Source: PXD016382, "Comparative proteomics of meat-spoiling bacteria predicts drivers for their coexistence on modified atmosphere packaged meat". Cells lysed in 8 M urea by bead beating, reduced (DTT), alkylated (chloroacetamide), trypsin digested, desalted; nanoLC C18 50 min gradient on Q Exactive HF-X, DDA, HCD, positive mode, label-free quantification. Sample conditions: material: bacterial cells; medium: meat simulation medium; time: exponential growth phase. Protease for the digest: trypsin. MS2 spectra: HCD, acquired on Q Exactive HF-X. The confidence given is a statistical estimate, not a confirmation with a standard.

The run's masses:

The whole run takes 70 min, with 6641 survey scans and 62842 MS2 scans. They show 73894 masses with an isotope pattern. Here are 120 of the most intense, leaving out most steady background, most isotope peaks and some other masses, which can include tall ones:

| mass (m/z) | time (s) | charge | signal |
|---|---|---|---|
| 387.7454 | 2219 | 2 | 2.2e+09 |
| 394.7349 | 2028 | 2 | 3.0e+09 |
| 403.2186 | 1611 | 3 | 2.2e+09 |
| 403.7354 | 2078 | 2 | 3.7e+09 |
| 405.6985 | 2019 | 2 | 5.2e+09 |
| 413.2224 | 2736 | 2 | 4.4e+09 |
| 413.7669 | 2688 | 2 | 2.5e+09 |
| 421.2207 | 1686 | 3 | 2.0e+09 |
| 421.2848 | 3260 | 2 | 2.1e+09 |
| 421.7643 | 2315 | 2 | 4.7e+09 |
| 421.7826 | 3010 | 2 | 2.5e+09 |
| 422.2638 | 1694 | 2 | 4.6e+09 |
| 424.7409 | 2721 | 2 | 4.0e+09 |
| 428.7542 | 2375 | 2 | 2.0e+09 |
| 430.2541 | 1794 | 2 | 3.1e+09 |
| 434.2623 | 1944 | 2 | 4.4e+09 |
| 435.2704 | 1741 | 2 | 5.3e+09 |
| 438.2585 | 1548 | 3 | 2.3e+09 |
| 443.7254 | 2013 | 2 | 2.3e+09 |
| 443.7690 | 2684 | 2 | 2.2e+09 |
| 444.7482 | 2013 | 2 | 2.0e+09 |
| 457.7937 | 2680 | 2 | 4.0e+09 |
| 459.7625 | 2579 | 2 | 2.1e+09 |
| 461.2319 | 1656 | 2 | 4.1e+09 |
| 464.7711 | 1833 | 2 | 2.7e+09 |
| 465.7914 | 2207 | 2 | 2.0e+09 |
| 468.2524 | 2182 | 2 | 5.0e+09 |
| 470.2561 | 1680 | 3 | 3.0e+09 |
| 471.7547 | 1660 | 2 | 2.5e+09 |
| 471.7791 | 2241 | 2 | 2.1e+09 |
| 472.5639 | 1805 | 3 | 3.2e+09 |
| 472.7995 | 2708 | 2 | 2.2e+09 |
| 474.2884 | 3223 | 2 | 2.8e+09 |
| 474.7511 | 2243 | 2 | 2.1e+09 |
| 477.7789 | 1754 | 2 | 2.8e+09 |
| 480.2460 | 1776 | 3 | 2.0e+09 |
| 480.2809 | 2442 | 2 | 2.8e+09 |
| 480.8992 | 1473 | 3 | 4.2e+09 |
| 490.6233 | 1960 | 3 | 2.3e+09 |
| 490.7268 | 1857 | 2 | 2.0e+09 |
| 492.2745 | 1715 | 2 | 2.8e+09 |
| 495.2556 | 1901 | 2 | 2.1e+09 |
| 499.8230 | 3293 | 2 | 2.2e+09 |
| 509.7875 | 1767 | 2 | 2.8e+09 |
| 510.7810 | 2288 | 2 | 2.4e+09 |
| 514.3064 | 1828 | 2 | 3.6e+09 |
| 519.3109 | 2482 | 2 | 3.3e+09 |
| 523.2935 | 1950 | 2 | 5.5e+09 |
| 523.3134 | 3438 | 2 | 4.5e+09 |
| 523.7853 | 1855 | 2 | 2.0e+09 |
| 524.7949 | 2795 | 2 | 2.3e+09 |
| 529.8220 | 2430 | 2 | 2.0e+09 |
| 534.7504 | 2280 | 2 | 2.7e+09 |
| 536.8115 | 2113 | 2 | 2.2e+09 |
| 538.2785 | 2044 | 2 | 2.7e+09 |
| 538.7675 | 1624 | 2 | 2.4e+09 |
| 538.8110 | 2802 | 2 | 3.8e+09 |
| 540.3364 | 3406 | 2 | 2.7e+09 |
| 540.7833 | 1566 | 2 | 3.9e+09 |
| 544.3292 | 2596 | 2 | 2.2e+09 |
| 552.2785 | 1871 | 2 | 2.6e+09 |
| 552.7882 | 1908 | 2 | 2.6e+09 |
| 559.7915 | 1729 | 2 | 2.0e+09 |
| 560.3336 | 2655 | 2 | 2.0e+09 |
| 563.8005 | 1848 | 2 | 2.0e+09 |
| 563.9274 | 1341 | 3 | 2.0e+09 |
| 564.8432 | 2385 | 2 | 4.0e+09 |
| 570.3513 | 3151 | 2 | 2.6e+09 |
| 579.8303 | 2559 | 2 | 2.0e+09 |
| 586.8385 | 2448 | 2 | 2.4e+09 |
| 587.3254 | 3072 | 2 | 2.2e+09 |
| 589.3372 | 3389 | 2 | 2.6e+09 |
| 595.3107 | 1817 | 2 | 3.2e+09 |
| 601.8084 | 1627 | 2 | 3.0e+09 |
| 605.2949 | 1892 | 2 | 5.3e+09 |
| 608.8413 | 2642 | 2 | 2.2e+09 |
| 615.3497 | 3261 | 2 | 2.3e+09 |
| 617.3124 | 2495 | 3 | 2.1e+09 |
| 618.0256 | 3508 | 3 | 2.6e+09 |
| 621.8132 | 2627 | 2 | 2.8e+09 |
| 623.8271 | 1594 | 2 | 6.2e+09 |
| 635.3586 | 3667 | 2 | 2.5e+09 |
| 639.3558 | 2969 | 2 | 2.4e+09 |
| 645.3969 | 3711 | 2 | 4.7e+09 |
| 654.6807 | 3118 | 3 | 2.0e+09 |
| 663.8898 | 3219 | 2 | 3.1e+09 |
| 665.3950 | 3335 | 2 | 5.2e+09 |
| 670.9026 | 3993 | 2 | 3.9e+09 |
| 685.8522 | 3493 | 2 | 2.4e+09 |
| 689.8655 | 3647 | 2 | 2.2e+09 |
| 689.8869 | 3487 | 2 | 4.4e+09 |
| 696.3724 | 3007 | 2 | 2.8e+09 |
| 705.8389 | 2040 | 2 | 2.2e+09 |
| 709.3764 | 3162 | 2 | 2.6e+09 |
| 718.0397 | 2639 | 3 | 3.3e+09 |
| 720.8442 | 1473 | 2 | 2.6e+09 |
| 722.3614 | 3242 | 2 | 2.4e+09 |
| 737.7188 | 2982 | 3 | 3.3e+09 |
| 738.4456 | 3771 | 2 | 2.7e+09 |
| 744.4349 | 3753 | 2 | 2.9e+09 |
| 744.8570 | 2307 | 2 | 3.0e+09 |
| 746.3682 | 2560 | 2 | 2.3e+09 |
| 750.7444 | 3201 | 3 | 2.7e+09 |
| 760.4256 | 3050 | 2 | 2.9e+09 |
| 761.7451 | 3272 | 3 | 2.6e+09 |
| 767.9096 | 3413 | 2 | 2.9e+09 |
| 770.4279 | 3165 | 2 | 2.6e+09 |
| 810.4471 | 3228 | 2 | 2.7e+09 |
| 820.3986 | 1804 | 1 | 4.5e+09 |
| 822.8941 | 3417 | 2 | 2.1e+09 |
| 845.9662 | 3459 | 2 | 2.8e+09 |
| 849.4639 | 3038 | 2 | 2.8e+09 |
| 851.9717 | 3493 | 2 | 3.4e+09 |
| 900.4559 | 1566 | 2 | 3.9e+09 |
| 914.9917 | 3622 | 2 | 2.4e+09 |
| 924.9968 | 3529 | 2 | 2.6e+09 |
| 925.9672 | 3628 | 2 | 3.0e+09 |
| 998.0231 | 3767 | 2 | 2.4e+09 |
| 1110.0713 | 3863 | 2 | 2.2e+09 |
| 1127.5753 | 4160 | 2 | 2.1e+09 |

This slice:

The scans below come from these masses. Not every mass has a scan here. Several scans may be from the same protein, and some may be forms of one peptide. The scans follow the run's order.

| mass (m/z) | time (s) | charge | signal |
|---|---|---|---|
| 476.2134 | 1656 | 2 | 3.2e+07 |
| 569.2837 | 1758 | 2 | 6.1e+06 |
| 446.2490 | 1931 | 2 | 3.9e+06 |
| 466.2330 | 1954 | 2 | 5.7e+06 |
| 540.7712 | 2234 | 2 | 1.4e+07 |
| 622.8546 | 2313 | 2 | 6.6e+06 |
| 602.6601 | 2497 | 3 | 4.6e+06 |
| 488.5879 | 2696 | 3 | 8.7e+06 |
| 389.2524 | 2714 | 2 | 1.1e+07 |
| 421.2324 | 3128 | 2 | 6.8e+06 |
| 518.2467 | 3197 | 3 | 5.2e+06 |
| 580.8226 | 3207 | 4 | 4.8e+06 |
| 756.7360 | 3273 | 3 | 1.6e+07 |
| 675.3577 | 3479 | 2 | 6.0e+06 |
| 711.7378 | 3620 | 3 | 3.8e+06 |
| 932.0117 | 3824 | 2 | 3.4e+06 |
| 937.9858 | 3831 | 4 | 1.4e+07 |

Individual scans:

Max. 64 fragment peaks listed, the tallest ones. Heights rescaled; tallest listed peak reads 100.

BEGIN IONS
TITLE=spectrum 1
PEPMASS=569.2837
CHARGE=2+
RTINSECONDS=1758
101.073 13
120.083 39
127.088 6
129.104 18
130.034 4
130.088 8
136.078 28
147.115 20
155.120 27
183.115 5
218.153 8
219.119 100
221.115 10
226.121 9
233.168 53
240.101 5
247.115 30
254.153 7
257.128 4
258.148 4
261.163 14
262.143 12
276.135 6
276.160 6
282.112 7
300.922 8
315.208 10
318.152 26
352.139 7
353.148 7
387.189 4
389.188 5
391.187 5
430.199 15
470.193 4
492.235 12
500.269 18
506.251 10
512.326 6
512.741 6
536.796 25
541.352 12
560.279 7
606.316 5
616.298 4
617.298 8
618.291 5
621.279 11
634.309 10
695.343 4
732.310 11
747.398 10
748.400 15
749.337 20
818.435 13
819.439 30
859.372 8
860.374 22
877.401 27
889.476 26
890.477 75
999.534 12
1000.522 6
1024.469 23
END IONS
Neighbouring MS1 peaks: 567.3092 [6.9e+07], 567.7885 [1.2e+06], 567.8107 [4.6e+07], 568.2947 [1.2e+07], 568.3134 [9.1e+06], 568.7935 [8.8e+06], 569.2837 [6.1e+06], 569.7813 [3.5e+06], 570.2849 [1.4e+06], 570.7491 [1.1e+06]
Sequence: IFQQETEDK [0.99]
Marked peaks: [(101.073, "Q immonium"), (120.083, "F immonium"), (129.104, "y1-H2O"), (130.088, "y1-NH3"), (147.115, "y1"), (233.168, "a2"), (261.163, "b2"), (262.143, "y2"), (391.187, "y3"), (430.199, "y7-H2O++"), (492.235, "y4"), (512.741, "y8++"), (560.279, "p-H2O++"), (621.279, "y5"), (732.310, "y6-NH3"), (749.337, "y6"), (860.374, "y7-NH3"), (877.401, "y7"), (1024.469, "y8")]
Probably co-isolated: M[Oxidation]VAAIQTEEK (2+, m/z 568.29): b2 247.115, y2 276.160, b3 318.152, b4 389.188, y4 506.251, y5 634.309, y6 747.398, y7 818.435, y8 889.476

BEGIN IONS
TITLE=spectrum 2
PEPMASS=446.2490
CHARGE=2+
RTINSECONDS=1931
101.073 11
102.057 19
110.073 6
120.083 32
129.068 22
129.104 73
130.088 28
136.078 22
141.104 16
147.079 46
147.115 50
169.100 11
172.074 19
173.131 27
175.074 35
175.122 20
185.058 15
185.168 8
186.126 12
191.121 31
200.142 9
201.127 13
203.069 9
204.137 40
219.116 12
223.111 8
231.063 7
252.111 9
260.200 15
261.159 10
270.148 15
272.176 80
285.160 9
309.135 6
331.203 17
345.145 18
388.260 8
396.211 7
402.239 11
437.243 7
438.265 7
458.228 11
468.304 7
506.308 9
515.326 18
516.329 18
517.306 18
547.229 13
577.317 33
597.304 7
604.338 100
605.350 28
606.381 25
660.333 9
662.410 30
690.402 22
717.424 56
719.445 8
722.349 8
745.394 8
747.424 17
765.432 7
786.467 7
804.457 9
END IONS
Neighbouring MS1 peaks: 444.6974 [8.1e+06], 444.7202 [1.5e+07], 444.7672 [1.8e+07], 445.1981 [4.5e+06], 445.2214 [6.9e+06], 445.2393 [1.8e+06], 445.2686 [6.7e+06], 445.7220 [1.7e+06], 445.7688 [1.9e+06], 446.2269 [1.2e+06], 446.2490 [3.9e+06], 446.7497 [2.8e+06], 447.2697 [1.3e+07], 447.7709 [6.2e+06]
Sequence: SSLSEQLK [0.99]
Marked peaks: [(101.073, "Q immonium"), (102.057, "E immonium"), (129.104, "y1-H2O"), (130.088, "y1-NH3"), (147.079, "a2"), (147.115, "y1"), (175.074, "b2"), (260.200, "y2"), (270.148, "b3-H2O"), (345.145, "internal SEQ"), (388.260, "y3"), (437.243, "p-H2O++"), (458.228, "internal LSEQ"), (517.306, "y4"), (604.338, "y5"), (717.424, "y6"), (804.457, "y7")]

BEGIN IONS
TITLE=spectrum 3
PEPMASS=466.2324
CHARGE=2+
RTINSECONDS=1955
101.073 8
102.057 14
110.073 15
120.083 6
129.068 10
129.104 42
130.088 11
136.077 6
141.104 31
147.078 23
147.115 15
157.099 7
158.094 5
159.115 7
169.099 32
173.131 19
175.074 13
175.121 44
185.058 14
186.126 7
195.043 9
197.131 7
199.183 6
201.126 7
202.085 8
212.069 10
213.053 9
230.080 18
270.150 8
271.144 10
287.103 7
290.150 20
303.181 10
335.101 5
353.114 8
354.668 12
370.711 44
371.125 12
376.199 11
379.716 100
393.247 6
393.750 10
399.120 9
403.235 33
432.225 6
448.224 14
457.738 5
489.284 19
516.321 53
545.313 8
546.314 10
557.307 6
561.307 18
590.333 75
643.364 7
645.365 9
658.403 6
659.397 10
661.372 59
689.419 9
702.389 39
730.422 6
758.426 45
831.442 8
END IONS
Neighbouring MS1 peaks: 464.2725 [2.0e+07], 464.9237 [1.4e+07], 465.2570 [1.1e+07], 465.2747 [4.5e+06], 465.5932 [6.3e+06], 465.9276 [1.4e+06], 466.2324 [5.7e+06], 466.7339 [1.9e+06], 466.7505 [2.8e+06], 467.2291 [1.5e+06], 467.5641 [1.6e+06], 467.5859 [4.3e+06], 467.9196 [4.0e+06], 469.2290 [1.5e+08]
Sequence: DNGELIDR [0.85] or DNGELLDR [0.15]
Mass alone cannot separate the I and L versions.
Marked peaks (best match): [(102.057, "E immonium"), (158.094, "y1-NH3"), (175.121, "y1"), (202.085, "a2"), (212.069, "b2-H2O"), (213.053, "b2-NH3"), (230.080, "b2"), (287.103, "b3"), (290.150, "y2"), (399.120, "b4-NH3"), (403.235, "y3"), (516.321, "y4"), (645.365, "y5"), (702.389, "y6")]
Probably co-isolated: VGNVLSADR (2+, m/z 465.76): b2 157.099, b3 271.144, y4 448.224, y5 561.307, y8 831.442

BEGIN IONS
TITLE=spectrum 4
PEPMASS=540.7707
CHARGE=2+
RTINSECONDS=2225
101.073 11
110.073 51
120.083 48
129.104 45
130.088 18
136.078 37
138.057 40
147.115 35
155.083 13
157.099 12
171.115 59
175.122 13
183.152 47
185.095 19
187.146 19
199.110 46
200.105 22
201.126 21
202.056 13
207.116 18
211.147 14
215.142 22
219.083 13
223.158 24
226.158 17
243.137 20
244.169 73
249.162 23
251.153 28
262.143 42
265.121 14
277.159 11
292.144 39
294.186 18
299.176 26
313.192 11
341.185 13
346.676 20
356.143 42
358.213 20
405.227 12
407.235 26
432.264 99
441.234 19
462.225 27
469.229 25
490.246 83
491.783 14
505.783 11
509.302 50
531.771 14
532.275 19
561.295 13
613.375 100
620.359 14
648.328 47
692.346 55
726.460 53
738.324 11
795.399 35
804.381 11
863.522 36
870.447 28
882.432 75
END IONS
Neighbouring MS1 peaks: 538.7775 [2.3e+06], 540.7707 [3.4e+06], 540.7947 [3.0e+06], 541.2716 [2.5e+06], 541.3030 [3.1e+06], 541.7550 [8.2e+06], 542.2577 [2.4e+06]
Sequence: TPSFSVAEDK [0.99]
Marked peaks: [(120.083, "F immonium"), (129.104, "y1-H2O"), (130.088, "y1-NH3"), (147.115, "y1"), (171.115, "a2"), (199.110, "b2"), (262.143, "y2"), (462.225, "y4"), (490.246, "y9++"), (531.771, "p-H2O++"), (532.275, "p-H2O++ isotope"), (561.295, "y5"), (648.328, "y6"), (795.399, "y7"), (882.432, "y8")]

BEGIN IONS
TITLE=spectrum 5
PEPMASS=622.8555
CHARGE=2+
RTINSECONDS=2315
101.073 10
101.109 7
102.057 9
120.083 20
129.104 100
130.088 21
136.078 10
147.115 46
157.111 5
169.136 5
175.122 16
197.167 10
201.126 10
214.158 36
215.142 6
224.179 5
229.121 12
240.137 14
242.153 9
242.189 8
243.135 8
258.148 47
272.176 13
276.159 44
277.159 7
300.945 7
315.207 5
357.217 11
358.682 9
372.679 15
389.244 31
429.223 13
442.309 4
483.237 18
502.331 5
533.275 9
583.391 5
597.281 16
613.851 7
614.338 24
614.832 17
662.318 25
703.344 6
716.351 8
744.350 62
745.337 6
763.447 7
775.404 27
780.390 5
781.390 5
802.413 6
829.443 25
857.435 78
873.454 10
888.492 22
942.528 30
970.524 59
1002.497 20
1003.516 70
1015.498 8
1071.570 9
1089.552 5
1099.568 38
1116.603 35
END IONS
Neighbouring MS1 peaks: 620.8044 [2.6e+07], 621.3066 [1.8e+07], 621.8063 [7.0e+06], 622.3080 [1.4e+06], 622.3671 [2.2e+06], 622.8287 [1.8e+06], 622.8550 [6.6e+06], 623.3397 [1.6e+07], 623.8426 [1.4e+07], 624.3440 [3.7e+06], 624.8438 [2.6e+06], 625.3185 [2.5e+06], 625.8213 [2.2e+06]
Sequence: KLDLIEQTER [0.99]
Marked peaks: [(101.073, "Q immonium"), (101.109, "a1"), (102.057, "E immonium"), (157.111, "y1-H2O"), (175.122, "y1"), (224.179, "b2-H2O"), (242.189, "b2"), (357.217, "b3"), (533.275, "y4"), (583.391, "b5"), (613.851, "p-H2O++"), (614.338, "p-NH3++"), (662.318, "y5"), (775.404, "y6"), (888.492, "y7"), (1003.516, "y8"), (1099.568, "y9-NH3"), (1116.603, "y9")]

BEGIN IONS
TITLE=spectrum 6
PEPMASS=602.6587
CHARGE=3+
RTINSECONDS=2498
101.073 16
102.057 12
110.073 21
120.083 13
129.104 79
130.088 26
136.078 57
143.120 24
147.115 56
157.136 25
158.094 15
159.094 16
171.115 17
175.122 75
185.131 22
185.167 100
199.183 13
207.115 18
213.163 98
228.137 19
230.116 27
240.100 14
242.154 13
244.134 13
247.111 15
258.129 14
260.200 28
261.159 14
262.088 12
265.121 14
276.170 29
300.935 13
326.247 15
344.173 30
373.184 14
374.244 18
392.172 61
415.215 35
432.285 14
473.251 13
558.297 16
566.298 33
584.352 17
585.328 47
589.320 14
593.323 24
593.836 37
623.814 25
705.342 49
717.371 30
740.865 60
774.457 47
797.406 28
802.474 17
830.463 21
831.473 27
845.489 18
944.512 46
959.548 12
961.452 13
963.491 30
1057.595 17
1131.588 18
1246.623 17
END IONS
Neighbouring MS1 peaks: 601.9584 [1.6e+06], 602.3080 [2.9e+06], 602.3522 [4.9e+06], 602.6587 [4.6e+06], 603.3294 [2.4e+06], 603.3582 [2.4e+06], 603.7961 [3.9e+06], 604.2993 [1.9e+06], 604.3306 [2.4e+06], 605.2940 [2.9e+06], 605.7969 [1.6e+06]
Sequence: VLIAYDGDNAGIEATKR [0.99]
Marked peaks: [(102.057, "E immonium"), (136.078, "Y immonium"), (158.094, "y1-NH3"), (175.122, "y1"), (185.167, "a2"), (213.163, "b2"), (242.154, "internal AGI"), (326.247, "b3"), (566.298, "y11++"), (623.814, "y12++"), (705.342, "y13++"), (740.865, "y14++"), (774.457, "y7"), (797.406, "y15++"), (845.489, "y8"), (959.548, "y9"), (1131.588, "y11"), (1246.623, "y12")]

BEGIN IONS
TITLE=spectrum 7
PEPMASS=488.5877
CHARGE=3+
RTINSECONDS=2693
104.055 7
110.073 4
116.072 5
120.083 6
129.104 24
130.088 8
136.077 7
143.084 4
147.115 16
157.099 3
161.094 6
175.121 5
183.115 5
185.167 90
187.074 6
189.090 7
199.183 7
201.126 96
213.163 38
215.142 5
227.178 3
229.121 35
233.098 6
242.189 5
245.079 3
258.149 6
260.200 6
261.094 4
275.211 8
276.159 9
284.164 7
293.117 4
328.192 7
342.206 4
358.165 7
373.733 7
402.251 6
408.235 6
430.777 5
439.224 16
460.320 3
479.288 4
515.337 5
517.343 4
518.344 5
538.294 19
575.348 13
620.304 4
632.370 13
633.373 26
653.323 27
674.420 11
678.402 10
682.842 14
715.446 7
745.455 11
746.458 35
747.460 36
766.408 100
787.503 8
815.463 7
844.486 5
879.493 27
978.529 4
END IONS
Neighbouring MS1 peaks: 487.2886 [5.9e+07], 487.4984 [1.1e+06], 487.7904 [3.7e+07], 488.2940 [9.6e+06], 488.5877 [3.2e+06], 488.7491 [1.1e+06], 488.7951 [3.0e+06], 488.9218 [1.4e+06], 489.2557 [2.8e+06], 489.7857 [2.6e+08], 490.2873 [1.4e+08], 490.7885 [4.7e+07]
Sequence: VGEEAYHYLLNR [0.90]
Marked peaks: [(110.073, "H immonium"), (129.104, "a2"), (136.077, "Y immonium"), (157.099, "b2"), (175.121, "y1"), (258.149, "a3"), (402.251, "y3"), (408.235, "y6++"), (515.337, "y4"), (678.402, "y5"), (682.842, "y11++"), (815.463, "y6"), (978.529, "y7")]

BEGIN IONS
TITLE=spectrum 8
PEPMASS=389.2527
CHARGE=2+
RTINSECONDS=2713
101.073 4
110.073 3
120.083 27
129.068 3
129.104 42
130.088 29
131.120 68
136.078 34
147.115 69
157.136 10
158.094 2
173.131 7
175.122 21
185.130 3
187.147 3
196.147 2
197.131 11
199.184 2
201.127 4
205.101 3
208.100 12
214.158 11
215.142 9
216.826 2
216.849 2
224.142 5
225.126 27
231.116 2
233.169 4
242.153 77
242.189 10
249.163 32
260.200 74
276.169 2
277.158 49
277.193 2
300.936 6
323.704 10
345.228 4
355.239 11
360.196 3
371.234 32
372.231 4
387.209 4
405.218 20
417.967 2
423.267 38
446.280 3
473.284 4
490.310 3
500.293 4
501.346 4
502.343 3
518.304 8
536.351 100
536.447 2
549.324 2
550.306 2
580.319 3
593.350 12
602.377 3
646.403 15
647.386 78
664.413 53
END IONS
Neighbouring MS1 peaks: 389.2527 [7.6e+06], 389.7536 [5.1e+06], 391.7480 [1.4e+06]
Sequence: LSGFLLK [0.95]
Marked peaks: [(120.083, "F immonium"), (129.104, "y1-H2O"), (130.088, "y1-NH3"), (147.115, "y1"), (173.131, "a2"), (201.127, "b2"), (242.189, "y2-H2O"), (260.200, "y2"), (323.704, "y6-H2O++"), (387.209, "b4-H2O"), (405.218, "b4"), (490.310, "a5"), (500.293, "b5-H2O"), (502.343, "y4-H2O"), (518.304, "b5"), (646.403, "y6-H2O"), (647.386, "y6-NH3"), (664.413, "y6")]

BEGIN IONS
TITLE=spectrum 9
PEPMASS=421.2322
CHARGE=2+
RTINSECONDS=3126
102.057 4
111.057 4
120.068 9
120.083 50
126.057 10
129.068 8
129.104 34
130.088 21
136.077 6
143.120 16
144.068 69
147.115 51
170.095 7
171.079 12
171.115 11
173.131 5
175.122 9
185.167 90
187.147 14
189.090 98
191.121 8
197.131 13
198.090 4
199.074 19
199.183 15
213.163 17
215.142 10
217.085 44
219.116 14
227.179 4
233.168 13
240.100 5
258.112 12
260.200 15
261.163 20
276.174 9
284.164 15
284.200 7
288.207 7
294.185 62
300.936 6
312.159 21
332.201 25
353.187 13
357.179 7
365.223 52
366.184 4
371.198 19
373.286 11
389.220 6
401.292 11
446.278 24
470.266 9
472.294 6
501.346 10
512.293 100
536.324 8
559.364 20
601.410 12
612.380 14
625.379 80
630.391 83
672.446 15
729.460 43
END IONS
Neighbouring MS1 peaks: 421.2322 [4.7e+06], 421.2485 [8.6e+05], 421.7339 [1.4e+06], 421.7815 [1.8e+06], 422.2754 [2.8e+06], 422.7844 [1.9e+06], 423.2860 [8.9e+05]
Sequence: DTLFAFK [0.99]
Marked peaks: [(120.083, "F immonium"), (129.104, "y1-H2O"), (130.088, "y1-NH3"), (147.115, "y1"), (187.147, "internal TL-CO"), (189.090, "a2"), (191.121, "internal FA-CO"), (197.131, "internal TL-H2O"), (199.074, "b2-H2O"), (215.142, "internal TL"), (217.085, "b2"), (219.116, "internal FA"), (233.168, "internal LF-CO"), (261.163, "internal LF"), (276.174, "y2-H2O"), (294.185, "y2"), (312.159, "b3-H2O"), (332.201, "internal LFA"), (365.223, "y3"), (366.184, "internal FAF"), (512.293, "y4"), (625.379, "y5")]

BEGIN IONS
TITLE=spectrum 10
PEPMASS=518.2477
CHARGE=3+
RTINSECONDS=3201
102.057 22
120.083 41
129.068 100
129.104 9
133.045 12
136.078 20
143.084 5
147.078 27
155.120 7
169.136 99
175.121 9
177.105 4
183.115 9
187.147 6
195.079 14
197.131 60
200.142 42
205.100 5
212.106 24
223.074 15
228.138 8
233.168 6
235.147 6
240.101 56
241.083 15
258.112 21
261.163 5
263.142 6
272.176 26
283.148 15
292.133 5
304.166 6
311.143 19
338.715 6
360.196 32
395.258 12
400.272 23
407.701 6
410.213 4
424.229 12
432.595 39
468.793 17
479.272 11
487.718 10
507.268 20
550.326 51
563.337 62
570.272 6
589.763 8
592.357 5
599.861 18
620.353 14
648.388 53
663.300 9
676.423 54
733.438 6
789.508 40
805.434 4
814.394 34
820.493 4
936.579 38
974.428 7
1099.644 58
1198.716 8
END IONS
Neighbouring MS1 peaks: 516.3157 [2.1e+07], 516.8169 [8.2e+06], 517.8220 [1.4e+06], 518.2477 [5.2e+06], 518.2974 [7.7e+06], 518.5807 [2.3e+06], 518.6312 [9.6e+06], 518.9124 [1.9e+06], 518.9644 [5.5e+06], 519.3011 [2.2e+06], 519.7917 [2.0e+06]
Sequence: NLFGFC[Carbamidomethyl]PFHEER [0.90]
Marked peaks: [(102.057, "E immonium"), (120.083, "F immonium"), (133.045, "C(cam) immonium"), (175.121, "y1"), (200.142, "a2"), (228.138, "b2"), (304.166, "y2"), (407.701, "y6++"), (487.718, "y7++"), (570.272, "y4"), (589.763, "y9++"), (663.300, "y10++"), (814.394, "y6"), (974.428, "y7")]
Probably co-isolated: EQPVYFLLYKPR (3+, m/z 518.30): b2 258.112, y2 272.176, y3 400.272, y4 563.337, y5 676.423, y6 789.508, y7 936.579, y8 1099.644, y9 1198.716

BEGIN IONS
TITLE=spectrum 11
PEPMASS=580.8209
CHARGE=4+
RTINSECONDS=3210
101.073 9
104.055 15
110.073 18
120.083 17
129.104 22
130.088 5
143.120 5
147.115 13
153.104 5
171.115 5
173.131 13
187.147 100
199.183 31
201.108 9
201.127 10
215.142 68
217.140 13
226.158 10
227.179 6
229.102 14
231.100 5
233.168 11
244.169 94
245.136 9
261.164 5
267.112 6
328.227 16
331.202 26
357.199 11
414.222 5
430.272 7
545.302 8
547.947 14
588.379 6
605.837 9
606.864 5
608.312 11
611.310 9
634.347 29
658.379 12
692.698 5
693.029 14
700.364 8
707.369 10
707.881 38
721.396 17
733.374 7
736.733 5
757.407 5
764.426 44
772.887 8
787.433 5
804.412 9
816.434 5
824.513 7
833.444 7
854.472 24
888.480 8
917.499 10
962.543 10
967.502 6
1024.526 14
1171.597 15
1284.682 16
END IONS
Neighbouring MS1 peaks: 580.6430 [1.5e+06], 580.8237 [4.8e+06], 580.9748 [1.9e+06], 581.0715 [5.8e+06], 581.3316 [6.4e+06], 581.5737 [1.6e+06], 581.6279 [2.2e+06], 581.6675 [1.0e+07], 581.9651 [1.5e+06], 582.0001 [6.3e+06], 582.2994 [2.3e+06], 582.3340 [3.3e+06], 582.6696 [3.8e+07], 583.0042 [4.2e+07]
Sequence: LIQAHEETADLFQHVLLNTK [0.90]
Marked peaks: [(101.073, "Q immonium"), (110.073, "H immonium"), (120.083, "F immonium"), (129.104, "y1-H2O"), (130.088, "y1-NH3"), (147.115, "y1"), (199.183, "a2"), (227.179, "b2"), (588.379, "y5"), (606.864, "y10++"), (611.310, "b11++"), (804.412, "b7-NH3"), (824.513, "y7")]

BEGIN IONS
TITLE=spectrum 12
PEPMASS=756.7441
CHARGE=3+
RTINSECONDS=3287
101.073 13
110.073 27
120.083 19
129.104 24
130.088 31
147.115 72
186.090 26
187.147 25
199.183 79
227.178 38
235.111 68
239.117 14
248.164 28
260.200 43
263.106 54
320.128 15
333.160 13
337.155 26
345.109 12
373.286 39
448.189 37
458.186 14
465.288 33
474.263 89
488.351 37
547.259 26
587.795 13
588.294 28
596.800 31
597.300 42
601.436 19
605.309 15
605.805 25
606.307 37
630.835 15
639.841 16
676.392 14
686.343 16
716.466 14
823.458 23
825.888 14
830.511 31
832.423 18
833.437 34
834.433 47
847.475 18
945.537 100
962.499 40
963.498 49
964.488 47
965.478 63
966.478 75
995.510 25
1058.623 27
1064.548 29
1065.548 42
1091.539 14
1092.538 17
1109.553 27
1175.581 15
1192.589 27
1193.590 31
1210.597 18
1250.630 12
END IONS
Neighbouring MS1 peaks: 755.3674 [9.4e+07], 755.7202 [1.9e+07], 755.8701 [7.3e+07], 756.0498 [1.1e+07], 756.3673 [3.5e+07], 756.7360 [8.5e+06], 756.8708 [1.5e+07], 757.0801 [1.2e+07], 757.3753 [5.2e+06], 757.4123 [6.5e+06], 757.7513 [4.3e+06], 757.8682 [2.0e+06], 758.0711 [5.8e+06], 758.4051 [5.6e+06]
Sequence: unassigned

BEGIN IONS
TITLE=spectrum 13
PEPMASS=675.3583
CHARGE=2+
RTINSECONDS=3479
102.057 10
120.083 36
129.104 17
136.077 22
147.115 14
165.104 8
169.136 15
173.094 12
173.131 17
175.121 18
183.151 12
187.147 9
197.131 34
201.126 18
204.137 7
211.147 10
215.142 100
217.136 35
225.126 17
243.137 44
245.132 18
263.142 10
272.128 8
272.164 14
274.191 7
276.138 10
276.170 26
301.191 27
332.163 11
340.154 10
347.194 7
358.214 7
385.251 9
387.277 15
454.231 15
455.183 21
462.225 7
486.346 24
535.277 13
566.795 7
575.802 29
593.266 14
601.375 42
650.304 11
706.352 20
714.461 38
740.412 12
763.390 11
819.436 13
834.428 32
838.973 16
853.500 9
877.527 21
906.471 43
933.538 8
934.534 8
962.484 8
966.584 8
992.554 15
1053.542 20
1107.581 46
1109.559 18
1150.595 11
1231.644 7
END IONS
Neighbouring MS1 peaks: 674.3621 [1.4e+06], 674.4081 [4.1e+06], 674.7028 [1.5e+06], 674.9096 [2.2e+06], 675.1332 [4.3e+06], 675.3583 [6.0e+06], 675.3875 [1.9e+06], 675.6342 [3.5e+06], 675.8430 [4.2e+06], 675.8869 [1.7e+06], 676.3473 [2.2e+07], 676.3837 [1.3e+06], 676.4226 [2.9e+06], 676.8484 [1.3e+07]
Sequence: EIDDYLDVIVR [0.99]
Marked peaks: [(102.057, "a1"), (136.077, "Y immonium"), (175.121, "y1"), (215.142, "a2"), (225.126, "b2-H2O"), (243.137, "b2"), (274.191, "y2"), (301.191, "y5++"), (340.154, "b3-H2O"), (387.277, "y3"), (455.183, "b4-H2O"), (486.346, "y4"), (601.375, "y5"), (714.461, "y6"), (877.527, "y7"), (992.554, "y8"), (1107.581, "y9")]

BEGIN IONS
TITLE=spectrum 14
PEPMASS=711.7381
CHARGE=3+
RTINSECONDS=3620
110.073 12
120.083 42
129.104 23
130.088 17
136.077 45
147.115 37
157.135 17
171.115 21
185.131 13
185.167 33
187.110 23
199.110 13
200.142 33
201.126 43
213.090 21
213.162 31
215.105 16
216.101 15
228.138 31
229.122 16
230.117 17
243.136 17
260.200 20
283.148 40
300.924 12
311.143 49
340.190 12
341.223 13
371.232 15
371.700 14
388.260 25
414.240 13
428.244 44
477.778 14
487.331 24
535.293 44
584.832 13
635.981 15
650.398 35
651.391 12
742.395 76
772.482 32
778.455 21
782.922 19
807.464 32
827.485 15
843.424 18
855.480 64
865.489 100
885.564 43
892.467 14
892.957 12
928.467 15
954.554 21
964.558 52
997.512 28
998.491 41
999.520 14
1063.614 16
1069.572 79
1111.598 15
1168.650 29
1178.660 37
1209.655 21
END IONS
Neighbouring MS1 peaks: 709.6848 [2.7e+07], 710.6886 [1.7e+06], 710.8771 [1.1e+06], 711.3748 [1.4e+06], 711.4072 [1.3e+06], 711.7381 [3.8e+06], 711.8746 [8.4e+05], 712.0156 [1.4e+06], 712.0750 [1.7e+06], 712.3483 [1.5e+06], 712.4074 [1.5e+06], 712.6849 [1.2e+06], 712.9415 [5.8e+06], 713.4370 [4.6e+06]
Sequence: IRQETNIVDVVSQYVQLK picked at isotope +1 [0.99]
Marked peaks: [(129.104, "y1-H2O"), (130.088, "y1-NH3"), (136.077, "Y immonium"), (147.115, "y1"), (185.167, "internal IV-CO"), (187.110, "internal VS"), (200.142, "internal NI-CO"), (213.162, "internal IV"), (215.105, "internal VD"), (216.101, "internal TN"), (228.138, "internal NI"), (260.200, "y2"), (341.223, "internal VQL"), (371.232, "y3-NH3"), (371.700, "b6++"), (388.260, "y3"), (414.240, "internal VVSQ"), (428.244, "b7++"), (477.778, "b8++"), (487.331, "y4"), (535.293, "b9++"), (584.832, "b10++"), (650.398, "y5"), (742.395, "b6"), (778.455, "y6"), (827.485, "a7"), (855.480, "b7"), (865.489, "y7"), (954.554, "b8"), (964.558, "y8"), (1069.572, "b9"), (1168.650, "b10"), (1178.660, "y10")]

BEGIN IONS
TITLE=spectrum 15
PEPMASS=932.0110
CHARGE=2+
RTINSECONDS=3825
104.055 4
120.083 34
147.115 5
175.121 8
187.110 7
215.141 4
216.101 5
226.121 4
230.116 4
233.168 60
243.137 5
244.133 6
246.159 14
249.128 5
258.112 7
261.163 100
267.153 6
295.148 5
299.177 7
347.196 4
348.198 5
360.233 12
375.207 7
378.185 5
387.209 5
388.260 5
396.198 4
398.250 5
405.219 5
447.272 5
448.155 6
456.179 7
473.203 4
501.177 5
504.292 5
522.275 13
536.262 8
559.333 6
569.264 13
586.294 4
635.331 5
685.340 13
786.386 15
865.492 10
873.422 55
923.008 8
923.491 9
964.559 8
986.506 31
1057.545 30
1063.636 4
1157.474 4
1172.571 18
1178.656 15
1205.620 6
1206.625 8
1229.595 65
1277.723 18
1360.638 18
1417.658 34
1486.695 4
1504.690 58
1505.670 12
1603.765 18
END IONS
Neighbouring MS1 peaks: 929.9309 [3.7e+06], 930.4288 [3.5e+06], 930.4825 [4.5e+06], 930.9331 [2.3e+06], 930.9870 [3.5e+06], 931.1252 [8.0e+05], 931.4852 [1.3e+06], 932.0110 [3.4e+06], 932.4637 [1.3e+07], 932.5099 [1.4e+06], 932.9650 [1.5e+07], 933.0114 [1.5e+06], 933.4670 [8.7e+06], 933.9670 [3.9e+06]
Sequence: QETNIVDVVSQYVQLK [0.99]
Marked peaks: [(147.115, "y1"), (230.116, "a2"), (258.112, "b2"), (388.260, "y3"), (456.179, "b4-NH3"), (473.203, "b4"), (569.264, "b5-NH3"), (586.294, "b5"), (865.492, "y7"), (923.008, "p-H2O++"), (923.491, "p-NH3++"), (964.559, "y8"), (1063.636, "y9"), (1178.656, "y10"), (1277.723, "y11")]

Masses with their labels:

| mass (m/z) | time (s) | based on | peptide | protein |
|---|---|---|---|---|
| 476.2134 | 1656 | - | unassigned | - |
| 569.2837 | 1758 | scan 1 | IFQQETEDK | dnaG |
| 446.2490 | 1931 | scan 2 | SSLSEQLK | dnaG |
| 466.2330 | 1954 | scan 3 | DNGELIDR | dnaG |
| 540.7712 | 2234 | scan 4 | TPSFSVAEDK | dnaG |
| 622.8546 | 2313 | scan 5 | KLDLIEQTER | dnaG |
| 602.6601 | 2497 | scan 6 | VLIAYDGDNAGIEATKR | dnaG |
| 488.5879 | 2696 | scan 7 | VGEEAYHYLLNR | dnaG |
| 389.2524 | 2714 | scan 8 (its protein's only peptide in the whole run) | LSGFLLK | Acyltransferase (A0AB35G1L5) (rests on one peptide) |
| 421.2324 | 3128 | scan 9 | DTLFAFK | dnaG |
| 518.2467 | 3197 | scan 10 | NLFGFC[Carbamidomethyl]PFHEER | dnaG |
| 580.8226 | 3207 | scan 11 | LIQAHEETADLFQHVLLNTK | dnaG |
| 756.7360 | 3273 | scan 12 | unassigned | - |
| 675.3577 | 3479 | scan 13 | EIDDYLDVIVR | dnaG |
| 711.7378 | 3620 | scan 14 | IRQETNIVDVVSQYVQLK picked at isotope +1 | dnaG |
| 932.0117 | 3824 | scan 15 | QETNIVDVVSQYVQLK | dnaG |
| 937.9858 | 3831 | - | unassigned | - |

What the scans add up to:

- Scans 1, 2, 3, 4, 5, 6, 7, 9, 10, 11, 13, 14 and 15: 13 peptides of DNA primase (dnaG, A0AAW9JQV8). These scans cover residues 13-30, 35-56, 119-150, 196-203, 226-234, 313-329, 374-380, 483-492, 574-584 and 586-593 of its 628 residues.